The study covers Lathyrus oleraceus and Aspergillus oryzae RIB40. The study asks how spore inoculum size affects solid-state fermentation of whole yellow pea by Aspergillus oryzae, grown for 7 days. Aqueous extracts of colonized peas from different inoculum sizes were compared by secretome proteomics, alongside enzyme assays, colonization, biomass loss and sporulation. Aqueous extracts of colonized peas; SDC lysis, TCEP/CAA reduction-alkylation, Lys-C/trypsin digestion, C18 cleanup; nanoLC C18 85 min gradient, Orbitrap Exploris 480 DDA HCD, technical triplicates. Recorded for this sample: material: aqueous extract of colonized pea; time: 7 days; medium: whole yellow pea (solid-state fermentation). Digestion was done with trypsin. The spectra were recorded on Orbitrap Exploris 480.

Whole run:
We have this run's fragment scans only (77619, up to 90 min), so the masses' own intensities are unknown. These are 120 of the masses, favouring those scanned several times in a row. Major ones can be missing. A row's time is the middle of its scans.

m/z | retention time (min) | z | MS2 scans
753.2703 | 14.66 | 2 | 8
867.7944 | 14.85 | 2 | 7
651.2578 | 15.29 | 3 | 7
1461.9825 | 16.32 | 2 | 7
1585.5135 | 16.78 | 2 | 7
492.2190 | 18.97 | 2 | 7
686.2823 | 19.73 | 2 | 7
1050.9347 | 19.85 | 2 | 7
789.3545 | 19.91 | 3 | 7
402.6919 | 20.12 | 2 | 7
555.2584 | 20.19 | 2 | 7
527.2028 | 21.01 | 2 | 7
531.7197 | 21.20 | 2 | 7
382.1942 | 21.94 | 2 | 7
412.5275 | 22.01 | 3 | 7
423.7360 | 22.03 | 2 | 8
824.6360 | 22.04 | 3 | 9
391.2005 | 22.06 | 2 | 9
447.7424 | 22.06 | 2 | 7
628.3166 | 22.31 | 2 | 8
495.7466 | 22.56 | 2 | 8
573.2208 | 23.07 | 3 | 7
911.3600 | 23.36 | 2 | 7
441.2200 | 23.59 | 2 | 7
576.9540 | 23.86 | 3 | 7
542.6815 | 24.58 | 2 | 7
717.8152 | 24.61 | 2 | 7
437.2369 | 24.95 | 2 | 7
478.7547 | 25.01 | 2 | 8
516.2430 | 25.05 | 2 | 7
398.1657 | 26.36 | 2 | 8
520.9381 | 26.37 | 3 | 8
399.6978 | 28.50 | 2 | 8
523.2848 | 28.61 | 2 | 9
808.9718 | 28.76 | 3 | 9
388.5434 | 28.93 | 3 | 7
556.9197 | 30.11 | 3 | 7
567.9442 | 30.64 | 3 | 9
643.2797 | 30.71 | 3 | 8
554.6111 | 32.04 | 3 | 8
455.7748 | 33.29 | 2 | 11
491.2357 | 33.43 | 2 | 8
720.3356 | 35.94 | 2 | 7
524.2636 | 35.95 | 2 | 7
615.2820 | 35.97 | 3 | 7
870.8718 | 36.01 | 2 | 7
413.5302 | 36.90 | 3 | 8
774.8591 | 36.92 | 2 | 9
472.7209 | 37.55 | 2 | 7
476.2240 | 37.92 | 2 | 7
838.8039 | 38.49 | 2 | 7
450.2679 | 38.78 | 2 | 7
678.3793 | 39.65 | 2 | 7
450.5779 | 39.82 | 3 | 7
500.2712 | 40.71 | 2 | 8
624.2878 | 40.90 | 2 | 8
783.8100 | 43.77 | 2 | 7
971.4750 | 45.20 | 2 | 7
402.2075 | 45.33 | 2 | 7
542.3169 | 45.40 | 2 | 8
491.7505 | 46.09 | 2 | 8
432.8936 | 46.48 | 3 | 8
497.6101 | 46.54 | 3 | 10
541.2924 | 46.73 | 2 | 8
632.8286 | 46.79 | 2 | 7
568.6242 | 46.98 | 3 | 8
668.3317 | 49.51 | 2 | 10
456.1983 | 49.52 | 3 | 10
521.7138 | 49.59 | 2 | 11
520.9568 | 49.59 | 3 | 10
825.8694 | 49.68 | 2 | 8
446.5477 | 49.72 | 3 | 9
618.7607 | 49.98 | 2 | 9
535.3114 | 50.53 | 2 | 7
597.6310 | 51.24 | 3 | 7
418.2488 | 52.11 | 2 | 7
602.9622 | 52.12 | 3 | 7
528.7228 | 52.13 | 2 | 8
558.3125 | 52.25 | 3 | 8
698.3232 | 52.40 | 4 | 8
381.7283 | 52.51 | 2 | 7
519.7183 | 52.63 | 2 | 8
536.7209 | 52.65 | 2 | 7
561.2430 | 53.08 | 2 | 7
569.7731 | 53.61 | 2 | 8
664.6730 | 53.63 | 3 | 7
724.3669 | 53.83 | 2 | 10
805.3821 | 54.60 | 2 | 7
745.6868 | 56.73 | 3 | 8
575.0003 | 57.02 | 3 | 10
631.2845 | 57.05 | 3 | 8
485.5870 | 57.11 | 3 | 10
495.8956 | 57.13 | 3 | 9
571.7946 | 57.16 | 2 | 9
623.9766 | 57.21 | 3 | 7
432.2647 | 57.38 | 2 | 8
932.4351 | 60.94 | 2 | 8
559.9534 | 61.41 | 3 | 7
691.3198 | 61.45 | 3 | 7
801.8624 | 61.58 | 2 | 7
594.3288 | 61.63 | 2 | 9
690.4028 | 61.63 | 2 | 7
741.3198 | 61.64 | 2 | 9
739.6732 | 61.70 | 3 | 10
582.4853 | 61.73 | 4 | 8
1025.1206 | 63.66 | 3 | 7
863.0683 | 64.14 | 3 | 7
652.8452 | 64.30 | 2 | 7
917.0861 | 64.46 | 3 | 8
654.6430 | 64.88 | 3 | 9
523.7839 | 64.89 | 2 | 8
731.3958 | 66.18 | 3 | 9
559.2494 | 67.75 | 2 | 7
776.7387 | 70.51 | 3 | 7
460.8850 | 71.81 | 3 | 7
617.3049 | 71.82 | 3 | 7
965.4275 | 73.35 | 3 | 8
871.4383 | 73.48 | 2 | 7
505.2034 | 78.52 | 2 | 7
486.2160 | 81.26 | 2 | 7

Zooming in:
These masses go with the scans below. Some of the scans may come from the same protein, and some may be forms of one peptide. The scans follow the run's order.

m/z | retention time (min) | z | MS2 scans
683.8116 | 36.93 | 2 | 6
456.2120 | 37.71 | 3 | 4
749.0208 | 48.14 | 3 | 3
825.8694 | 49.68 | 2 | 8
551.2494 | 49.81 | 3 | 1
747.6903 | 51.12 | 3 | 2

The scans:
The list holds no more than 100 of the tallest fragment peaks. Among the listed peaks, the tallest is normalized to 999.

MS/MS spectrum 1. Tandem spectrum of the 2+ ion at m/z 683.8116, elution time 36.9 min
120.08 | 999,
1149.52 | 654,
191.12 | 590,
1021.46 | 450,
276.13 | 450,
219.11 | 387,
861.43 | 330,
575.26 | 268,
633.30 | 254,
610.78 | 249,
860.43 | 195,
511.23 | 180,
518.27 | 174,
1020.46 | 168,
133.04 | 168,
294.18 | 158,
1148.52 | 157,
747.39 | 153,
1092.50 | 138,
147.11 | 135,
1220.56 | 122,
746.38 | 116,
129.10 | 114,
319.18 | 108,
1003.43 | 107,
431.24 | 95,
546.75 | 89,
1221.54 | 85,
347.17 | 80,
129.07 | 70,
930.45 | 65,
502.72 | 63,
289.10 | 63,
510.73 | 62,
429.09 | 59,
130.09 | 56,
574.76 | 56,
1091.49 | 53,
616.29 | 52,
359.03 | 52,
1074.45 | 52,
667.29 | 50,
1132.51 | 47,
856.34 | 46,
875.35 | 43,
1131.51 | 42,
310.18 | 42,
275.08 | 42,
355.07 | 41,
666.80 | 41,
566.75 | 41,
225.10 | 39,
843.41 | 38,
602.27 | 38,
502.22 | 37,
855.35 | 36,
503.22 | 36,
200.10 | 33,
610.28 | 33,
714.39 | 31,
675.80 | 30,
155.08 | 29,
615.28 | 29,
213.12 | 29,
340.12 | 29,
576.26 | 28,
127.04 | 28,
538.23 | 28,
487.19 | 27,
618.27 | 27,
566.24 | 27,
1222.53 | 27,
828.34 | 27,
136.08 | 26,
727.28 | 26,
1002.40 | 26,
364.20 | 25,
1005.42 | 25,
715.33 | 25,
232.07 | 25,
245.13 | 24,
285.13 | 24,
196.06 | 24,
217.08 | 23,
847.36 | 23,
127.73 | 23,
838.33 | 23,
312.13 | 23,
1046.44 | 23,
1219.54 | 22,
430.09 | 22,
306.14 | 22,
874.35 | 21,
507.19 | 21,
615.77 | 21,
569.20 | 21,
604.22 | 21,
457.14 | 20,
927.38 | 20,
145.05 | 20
Top hit: FAGAC[Carbamidomethyl]NIDSHFK [0.99]
Protein: endo-1,3(4)-beta-glucanase (AO090003000825, Q2UKF8)
Matched peaks:
| m/z | ion |
|---|---|
| 120.08 | immonium F |
| 191.12 | a2 |
| 276.13 | b3 |
| 219.11 | b2 |
| 633.30 | y5 |
| 860.43 | y7 |
| 518.27 | y4 |
| 1020.46 | y8 |
| 133.04 | immonium C(cam) |
| 294.18 | y2 |
| 1148.52 | y10 |
| 147.11 | y1 |
| 746.38 | y6 |
| 129.10 | y1-H2O |
| 319.18 | a4 |
| 1003.43 | y8-NH3 |
| 431.24 | y3 |
| 347.17 | b4 |
| 129.07 | int AG |
| 289.10 | int GAC[Carbamidomethyl] |
| 510.73 | y8++ |
| 130.09 | y1-NH3 |
| 574.76 | y10++ |
| 1091.49 | y9 |
| 275.08 | int C[Carbamidomethyl]N |
| 225.10 | int SH |
| 843.41 | y7-NH3 |
| 502.22 | y8-NH3++ |
| 200.10 | int AGA |
| 610.28 | y11++ |
| 615.28 | y5-H2O |
| 340.12 | int DSH |
| 566.24 | y10-NH3++ |
| 232.07 | int AC[Carbamidomethyl] |
| 285.13 | int HF |
| 1219.54 | y11 |
| 604.22 | b6-NH3 |

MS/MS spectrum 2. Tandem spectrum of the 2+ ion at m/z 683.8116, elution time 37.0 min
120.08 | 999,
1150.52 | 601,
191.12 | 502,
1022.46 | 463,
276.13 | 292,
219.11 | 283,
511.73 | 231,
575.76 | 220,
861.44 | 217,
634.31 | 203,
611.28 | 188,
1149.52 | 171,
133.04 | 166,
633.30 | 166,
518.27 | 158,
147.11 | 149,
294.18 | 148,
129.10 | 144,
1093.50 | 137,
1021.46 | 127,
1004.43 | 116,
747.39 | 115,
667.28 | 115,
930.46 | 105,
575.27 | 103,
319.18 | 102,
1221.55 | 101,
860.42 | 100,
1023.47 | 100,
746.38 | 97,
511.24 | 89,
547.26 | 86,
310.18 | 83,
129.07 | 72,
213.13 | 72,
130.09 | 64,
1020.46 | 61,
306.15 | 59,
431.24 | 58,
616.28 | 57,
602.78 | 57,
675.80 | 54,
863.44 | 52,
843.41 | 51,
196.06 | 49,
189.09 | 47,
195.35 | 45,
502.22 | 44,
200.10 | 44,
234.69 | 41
Same precursor as scan 1 and at about the same time. Shared peaks include that scan's y1, y2, y3, y4, y5, y6, y7 and y8.
Top hit: FAGAC[Carbamidomethyl]NIDSHFK [0.99]
Protein: endo-1,3(4)-beta-glucanase (AO090003000825, Q2UKF8)
Matched peaks:
| m/z | ion |
|---|---|
| 120.08 | immonium F |
| 191.12 | a2 |
| 276.13 | b3 |
| 219.11 | b2 |
| 133.04 | immonium C(cam) |
| 633.30 | y5 |
| 518.27 | y4 |
| 147.11 | y1 |
| 294.18 | y2 |
| 129.10 | y1-H2O |
| 860.42 | y7 |
| 746.38 | y6 |
| 129.07 | int AG |
| 130.09 | y1-NH3 |
| 1020.46 | y8 |
| 431.24 | y3 |
| 616.28 | y5-NH3 |
| 843.41 | y7-NH3 |
| 502.22 | y8-NH3++ |
| 200.10 | int AGA |

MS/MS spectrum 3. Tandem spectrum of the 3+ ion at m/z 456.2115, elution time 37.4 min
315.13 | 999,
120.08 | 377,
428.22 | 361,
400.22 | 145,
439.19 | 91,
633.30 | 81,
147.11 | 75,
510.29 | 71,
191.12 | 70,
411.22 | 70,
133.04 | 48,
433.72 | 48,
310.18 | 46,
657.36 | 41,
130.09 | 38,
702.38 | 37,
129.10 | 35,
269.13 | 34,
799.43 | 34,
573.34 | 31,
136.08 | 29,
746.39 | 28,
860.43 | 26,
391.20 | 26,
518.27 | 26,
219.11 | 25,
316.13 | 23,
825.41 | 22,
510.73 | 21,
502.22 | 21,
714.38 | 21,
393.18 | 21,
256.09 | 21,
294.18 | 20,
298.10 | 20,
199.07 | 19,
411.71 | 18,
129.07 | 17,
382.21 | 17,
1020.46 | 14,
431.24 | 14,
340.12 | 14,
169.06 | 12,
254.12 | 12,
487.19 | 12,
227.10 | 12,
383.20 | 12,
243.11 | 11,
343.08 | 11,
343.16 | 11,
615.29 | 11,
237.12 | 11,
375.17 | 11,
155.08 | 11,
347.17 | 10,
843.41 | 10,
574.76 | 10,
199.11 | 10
Same neutral mass as scan 1, at another charge. Recurring here: that scan's y2, y4, y5, y6, y7, y8, y8++ and y10++.
Top hit: FAGAC[Carbamidomethyl]NIDSHFK [0.99]
Protein: endo-1,3(4)-beta-glucanase (AO090003000825, Q2UKF8)
Matched peaks:
| m/z | ion |
|---|---|
| 120.08 | immonium F |
| 633.30 | y5 |
| 147.11 | y1 |
| 191.12 | a2 |
| 133.04 | immonium C(cam) |
| 130.09 | y1-NH3 |
| 129.10 | y1-H2O |
| 746.39 | y6 |
| 860.43 | y7 |
| 518.27 | y4 |
| 219.11 | b2 |
| 510.73 | y8++ |
| 502.22 | y8-NH3++ |
| 294.18 | y2 |
| 1020.46 | y8 |
| 340.12 | int DSH |
| 343.16 | int NID |
| 615.29 | y5-H2O |
| 347.17 | b4 |
| 843.41 | y7-NH3 |
| 574.76 | y10++ |

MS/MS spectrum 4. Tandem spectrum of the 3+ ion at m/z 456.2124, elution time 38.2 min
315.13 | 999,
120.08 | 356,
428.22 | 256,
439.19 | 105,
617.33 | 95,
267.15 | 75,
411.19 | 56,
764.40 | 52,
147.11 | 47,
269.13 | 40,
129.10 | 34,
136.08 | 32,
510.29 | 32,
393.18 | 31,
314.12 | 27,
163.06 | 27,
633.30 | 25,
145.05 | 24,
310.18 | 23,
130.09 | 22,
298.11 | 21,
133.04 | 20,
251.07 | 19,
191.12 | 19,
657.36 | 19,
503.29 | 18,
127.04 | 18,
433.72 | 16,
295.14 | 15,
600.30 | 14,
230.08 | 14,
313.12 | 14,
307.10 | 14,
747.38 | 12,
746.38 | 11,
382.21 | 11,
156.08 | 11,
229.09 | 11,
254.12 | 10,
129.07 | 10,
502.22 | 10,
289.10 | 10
Same precursor as scan 3. The peaks in common include that scan's y1, y5 and y6.
Top hit: FAGAC[Carbamidomethyl]NIDSHFK [0.90]
Protein: endo-1,3(4)-beta-glucanase (AO090003000825, Q2UKF8)
Matched peaks:
| m/z | ion |
|---|---|
| 120.08 | immonium F |
| 147.11 | y1 |
| 129.10 | y1-H2O |
| 633.30 | y5 |
| 130.09 | y1-NH3 |
| 133.04 | immonium C(cam) |
| 191.12 | a2 |
| 746.38 | y6 |
| 502.22 | y8-NH3++ |

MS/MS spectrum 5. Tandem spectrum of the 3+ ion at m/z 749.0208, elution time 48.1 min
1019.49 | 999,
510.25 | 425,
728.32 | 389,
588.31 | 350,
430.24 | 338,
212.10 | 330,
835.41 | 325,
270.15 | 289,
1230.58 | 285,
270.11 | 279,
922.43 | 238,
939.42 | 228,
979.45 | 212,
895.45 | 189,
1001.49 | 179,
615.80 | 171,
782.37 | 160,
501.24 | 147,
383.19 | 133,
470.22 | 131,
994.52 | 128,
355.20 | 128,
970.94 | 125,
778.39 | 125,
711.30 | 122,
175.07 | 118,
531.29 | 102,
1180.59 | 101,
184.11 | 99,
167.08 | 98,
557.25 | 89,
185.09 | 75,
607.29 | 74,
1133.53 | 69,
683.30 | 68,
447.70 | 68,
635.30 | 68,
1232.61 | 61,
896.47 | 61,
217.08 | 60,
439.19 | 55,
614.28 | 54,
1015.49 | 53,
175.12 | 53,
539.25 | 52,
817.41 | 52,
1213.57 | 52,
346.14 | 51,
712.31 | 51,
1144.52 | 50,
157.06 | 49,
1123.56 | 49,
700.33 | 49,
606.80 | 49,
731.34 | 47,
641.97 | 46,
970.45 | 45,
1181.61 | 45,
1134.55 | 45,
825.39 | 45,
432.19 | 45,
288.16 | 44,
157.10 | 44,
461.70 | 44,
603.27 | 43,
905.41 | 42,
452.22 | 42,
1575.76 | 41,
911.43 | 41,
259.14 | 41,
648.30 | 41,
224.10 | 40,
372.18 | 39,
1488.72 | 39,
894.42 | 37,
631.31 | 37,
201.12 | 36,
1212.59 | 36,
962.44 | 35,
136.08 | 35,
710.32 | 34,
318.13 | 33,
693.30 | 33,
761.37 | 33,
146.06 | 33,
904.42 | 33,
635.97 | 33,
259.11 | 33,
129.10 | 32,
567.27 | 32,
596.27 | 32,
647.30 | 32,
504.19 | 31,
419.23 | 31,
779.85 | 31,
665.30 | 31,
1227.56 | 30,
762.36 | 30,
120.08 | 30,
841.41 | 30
Top hit: SSIPGDISSGNPNPSGW[Trp->Kynurenin]GTPSAR [0.90]
Protein: endo-1,3(4)-beta-glucanase (AO090003000825, Q2UKF8)
Matched peaks:
| m/z | ion |
|---|---|
| 1019.49 | y10 |
| 510.25 | y10++ |
| 588.31 | y6 |
| 430.24 | y4 |
| 212.10 | int NP |
| 835.41 | y8 |
| 270.15 | b3-H2O |
| 1230.58 | y12 |
| 270.11 | int PGD |
| 922.43 | y9 |
| 979.45 | y20++ |
| 1001.49 | y10-H2O |
| 615.80 | y12++ |
| 501.24 | y10-H2O++ |
| 383.19 | int IPGD |
| 470.22 | int PGDIS |
| 355.20 | int SIPG |
| 970.94 | y20-NH3++ |
| 778.39 | y7 |
| 175.07 | b2 |
| 531.29 | y5 |
| 184.11 | int NP-CO |
| 167.08 | int PS-H2O |
| 557.25 | b6 |
| 185.09 | int PS |
| 607.29 | y12-NH3++ |
| 1133.53 | y11 |
| 175.12 | y1 |
| 539.25 | b6-H2O |
| 1213.57 | y12-NH3 |
| 346.14 | int SSGN |
| 157.06 | b2-H2O |
| 606.80 | y12-H2O++ |
| 970.45 | y20-H2O++ |
| 432.19 | int PSGW[Trp->Kynurenin] |
| 288.16 | b3 |
| 157.10 | int PS-CO |
| 905.41 | y9-NH3 |
| 201.12 | int SI |
| 1212.59 | y12-H2O |
| 904.42 | y9-H2O |
| 567.27 | y11++ |
| 779.85 | y16-NH3++ |

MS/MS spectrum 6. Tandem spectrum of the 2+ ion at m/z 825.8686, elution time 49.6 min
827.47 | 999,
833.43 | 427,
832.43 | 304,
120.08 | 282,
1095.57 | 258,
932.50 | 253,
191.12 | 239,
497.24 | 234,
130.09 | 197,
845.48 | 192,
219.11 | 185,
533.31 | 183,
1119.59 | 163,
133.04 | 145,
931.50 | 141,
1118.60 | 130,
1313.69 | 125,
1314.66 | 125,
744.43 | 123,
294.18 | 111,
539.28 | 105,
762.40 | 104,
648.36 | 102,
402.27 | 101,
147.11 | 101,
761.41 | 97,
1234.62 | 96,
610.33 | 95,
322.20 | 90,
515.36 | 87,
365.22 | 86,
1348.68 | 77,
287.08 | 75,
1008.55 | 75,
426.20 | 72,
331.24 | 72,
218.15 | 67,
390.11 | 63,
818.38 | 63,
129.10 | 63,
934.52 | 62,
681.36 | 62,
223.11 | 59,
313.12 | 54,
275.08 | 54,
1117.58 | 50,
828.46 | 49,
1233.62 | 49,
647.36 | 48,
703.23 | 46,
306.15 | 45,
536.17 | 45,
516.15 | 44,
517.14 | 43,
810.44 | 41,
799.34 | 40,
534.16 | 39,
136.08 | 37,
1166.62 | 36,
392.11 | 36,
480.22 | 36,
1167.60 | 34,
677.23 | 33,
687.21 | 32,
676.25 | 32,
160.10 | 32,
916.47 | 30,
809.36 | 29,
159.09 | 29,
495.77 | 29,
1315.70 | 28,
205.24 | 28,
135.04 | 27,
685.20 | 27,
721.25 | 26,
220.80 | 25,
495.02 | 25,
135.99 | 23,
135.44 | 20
Top hit: GSC[Carbamidomethyl]NDWVANNPAAFK [0.99]
Protein: endo-1,3(4)-beta-glucanase (AO090003000825, Q2UKF8)
Matched peaks:
| m/z | ion |
|---|---|
| 832.43 | y8 |
| 120.08 | immonium F |
| 130.09 | y1-NH3 |
| 533.31 | y5 |
| 133.04 | immonium C(cam) |
| 931.50 | y9 |
| 294.18 | y2 |
| 147.11 | y1 |
| 761.41 | y7 |
| 365.22 | y3 |
| 287.08 | b3-H2O |
| 390.11 | int C[Carbamidomethyl]ND |
| 129.10 | y1-H2O |
| 1117.58 | y10 |
| 647.36 | y6 |
| 703.23 | b6-NH3 |
| 516.15 | b5-H2O |
| 517.14 | b5-NH3 |
| 534.16 | b5 |
| 159.09 | immonium W |

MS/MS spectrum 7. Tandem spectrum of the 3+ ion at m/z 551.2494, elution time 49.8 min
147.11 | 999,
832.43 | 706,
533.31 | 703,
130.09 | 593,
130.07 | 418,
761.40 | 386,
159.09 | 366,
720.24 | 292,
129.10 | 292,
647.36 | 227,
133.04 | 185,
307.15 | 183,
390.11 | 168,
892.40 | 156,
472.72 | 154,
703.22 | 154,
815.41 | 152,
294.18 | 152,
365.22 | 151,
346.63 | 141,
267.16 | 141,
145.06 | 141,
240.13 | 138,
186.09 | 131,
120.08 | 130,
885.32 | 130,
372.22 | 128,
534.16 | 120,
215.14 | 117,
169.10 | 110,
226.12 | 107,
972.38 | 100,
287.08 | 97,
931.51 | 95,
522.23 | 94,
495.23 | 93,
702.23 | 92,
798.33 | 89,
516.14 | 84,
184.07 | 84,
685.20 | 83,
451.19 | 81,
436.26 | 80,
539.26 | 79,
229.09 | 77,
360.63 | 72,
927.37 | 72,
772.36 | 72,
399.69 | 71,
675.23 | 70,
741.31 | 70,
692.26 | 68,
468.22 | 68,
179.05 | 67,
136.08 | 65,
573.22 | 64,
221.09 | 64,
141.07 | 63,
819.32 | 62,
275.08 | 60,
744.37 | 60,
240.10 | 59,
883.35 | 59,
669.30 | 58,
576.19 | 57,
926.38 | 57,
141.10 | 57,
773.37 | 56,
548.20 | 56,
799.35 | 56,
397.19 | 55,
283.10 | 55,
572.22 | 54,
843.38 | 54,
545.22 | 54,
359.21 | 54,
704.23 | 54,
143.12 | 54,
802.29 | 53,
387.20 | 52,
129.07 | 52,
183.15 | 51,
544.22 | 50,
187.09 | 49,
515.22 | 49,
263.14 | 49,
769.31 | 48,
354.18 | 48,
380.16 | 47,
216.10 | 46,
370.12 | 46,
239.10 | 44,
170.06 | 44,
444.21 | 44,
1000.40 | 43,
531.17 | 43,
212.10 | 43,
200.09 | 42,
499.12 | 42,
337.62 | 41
Top hit: GSC[Carbamidomethyl]NDWVANNPAAFK via the M+1 peak [0.99]
Protein: endo-1,3(4)-beta-glucanase (AO090003000825, Q2UKF8)
Matched peaks:
| m/z | ion |
|---|---|
| 147.11 | y1 |
| 832.43 | y8 |
| 533.31 | y5 |
| 130.09 | y1-NH3 |
| 761.40 | y7 |
| 159.09 | immonium W |
| 720.24 | b6 |
| 129.10 | y1-H2O |
| 647.36 | y6 |
| 133.04 | immonium C(cam) |
| 390.11 | int C[Carbamidomethyl]ND |
| 703.22 | b6-NH3 |
| 815.41 | y8-NH3 |
| 294.18 | y2 |
| 365.22 | y3 |
| 267.16 | y5++ |
| 145.06 | b2 |
| 240.13 | int PAA |
| 186.09 | int AN |
| 120.08 | immonium F |
| 534.16 | b5 |
| 169.10 | int PA |
| 287.08 | b3-H2O |
| 931.51 | y9 |
| 702.23 | b6-H2O |
| 436.26 | y4 |
| 229.09 | int NN |
| 819.32 | b7 |
| 275.08 | int C[Carbamidomethyl]N |
| 744.37 | y7-NH3 |
| 576.19 | int C[Carbamidomethyl]NDW |
| 141.10 | int PA-CO |
| 397.19 | int ANNP |
| 802.29 | b7-NH3 |
| 387.20 | int PAAF |
| 515.22 | int NDWV |
| 354.18 | int NPAA |
| 212.10 | int NP |

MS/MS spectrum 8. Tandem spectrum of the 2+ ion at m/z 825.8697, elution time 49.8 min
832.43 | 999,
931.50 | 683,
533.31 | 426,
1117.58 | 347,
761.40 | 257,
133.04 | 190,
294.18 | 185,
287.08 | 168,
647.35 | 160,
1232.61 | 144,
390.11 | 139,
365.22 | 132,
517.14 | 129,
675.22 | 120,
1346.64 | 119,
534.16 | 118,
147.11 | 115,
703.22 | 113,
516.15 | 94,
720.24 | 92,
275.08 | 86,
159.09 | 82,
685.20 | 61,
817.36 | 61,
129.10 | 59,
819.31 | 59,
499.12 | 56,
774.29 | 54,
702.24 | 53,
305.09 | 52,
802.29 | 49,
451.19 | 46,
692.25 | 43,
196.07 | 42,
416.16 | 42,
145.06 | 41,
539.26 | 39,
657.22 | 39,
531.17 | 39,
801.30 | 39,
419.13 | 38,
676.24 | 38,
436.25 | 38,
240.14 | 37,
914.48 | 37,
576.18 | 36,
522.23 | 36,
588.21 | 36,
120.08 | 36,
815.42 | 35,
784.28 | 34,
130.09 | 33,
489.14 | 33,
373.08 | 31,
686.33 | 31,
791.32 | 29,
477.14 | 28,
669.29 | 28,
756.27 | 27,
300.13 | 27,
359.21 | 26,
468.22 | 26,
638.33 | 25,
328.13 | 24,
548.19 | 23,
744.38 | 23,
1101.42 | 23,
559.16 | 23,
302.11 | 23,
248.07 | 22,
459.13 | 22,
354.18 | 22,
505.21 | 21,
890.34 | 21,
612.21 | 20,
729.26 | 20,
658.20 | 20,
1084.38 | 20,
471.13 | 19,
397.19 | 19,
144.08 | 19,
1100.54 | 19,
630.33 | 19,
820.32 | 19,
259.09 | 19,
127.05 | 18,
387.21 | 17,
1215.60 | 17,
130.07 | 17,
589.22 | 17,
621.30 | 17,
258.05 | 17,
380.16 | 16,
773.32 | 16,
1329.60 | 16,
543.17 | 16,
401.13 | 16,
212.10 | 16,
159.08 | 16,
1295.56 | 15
The same precursor as scan 6 and at about the same time. Shared peaks include scan 6's y2, y3, y5, y6, y7, y8, y9 and y10.
Top hit: GSC[Carbamidomethyl]NDWVANNPAAFK [0.99]
Protein: endo-1,3(4)-beta-glucanase (AO090003000825, Q2UKF8)
Matched peaks:
| m/z | ion |
|---|---|
| 832.43 | y8 |
| 931.50 | y9 |
| 533.31 | y5 |
| 1117.58 | y10 |
| 761.40 | y7 |
| 133.04 | immonium C(cam) |
| 294.18 | y2 |
| 287.08 | b3-H2O |
| 647.35 | y6 |
| 1232.61 | y11 |
| 390.11 | int C[Carbamidomethyl]ND |
| 365.22 | y3 |
| 517.14 | b5-NH3 |
| 1346.64 | y12 |
| 534.16 | b5 |
| 147.11 | y1 |
| 703.22 | b6-NH3 |
| 516.15 | b5-H2O |
| 720.24 | b6 |
| 275.08 | int C[Carbamidomethyl]N |
| 159.09 | immonium W |
| 817.36 | prec-NH3++ |
| 129.10 | y1-H2O |
| 819.31 | b7 |
| 702.24 | b6-H2O |
| 305.09 | b3 |
| 802.29 | b7-NH3 |
| 692.25 | a6 |
| 416.16 | int NDW |
| 145.06 | b2 |
| 801.30 | b7-H2O |
| 419.13 | b4 |
| 436.25 | y4 |
| 240.14 | int PAA |
| 914.48 | y9-NH3 |
| 576.18 | int C[Carbamidomethyl]NDW |
| 120.08 | immonium F |
| 130.09 | y1-NH3 |
| 791.32 | a7 |
| 300.13 | int ANN |
| 248.07 | int SC[Carbamidomethyl] |
| 354.18 | int NPAA |
| 890.34 | b8 |
| 397.19 | int ANNP |
| 630.33 | y6-NH3 |
| 127.05 | b2-H2O |
| 387.21 | int PAAF |
| 401.13 | b4-H2O |
| 212.10 | int NP |

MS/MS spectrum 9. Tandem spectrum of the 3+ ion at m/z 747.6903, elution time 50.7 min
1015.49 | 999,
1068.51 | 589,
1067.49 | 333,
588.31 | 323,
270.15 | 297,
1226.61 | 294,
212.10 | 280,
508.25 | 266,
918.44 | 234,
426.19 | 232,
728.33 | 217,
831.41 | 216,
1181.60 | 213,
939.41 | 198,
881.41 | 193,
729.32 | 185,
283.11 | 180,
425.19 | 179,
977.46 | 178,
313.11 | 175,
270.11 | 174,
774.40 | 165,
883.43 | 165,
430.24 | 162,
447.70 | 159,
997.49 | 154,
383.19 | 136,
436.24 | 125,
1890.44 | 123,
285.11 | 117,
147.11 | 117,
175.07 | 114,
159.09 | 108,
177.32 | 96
Against scan 5, this peptide measures about 3.99 Da lighter. The peaks in common include scan 5's b2, y4 and y6. Moved by the same mass, divided by the ion's charge: that scan's y7 to 774.40, y8 to 831.41, y9 to 918.44, y10 to 1015.49, y10++ to 508.25.
Top hit: SSIPGDISSGNPNPSGWGTPSAR [0.90]
Protein: endo-1,3(4)-beta-glucanase (AO090003000825, Q2UKF8)
Matched peaks:
| m/z | ion |
|---|---|
| 1015.49 | y10 |
| 1068.51 | y22-H2O++ |
| 588.31 | y6 |
| 270.15 | b3-H2O |
| 1226.61 | y12 |
| 212.10 | int NP |
| 508.25 | y10++ |
| 918.44 | y9 |
| 831.41 | y8 |
| 977.46 | y20++ |
| 270.11 | int PGD |
| 774.40 | y7 |
| 430.24 | y4 |
| 997.49 | y10-H2O |
| 383.19 | int IPGD |
| 175.07 | b2 |
| 159.09 | immonium W |

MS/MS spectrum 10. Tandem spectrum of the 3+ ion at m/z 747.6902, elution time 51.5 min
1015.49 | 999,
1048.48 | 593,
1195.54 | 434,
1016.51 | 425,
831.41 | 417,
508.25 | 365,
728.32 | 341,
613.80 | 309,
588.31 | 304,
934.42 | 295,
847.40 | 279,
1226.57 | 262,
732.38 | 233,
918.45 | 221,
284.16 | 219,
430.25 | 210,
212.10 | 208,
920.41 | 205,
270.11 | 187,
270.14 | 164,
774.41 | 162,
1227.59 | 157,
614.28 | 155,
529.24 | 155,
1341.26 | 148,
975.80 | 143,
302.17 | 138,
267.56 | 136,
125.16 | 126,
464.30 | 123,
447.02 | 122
The same precursor as scan 9. Recurring here: scan 9's y4, y6, y8, y9, y10 and y10++.
Top hit: SSIPGDISSGNPNPSGWGTPSAR [0.90]
Protein: endo-1,3(4)-beta-glucanase (AO090003000825, Q2UKF8)
Matched peaks:
| m/z | ion |
|---|---|
| 1015.49 | y10 |
| 831.41 | y8 |
| 508.25 | y10++ |
| 613.80 | y12++ |
| 588.31 | y6 |
| 1226.57 | b13 |
| 918.45 | y9 |
| 430.25 | y4 |
| 212.10 | int NP |
| 920.41 | y19-NH3++ |
| 270.11 | int PGD |
| 270.14 | b3-H2O |

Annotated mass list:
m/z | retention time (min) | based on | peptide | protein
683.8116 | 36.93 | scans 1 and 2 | FAGAC[Carbamidomethyl]NIDSHFK | endo-1,3(4)-beta-glucanase (Q2UKF8)
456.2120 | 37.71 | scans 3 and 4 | FAGAC[Carbamidomethyl]NIDSHFK | endo-1,3(4)-beta-glucanase (Q2UKF8)
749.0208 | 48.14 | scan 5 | SSIPGDISSGNPNPSGW[Trp->Kynurenin]GTPSAR | endo-1,3(4)-beta-glucanase (Q2UKF8)
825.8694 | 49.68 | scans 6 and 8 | GSC[Carbamidomethyl]NDWVANNPAAFK | endo-1,3(4)-beta-glucanase (Q2UKF8)
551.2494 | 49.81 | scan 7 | GSC[Carbamidomethyl]NDWVANNPAAFK via the M+1 peak | endo-1,3(4)-beta-glucanase (Q2UKF8)
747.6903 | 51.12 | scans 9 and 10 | SSIPGDISSGNPNPSGWGTPSAR | endo-1,3(4)-beta-glucanase (Q2UKF8)

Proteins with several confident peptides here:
- Scans 1, 2, 3, 4, 5, 6, 7, 8, 9 and 10: 3 peptides of endo-1,3(4)-beta-glucanase (AO090003000825, Q2UKF8). These scans cover residues 346-380 and 408-422 of its 469 residues.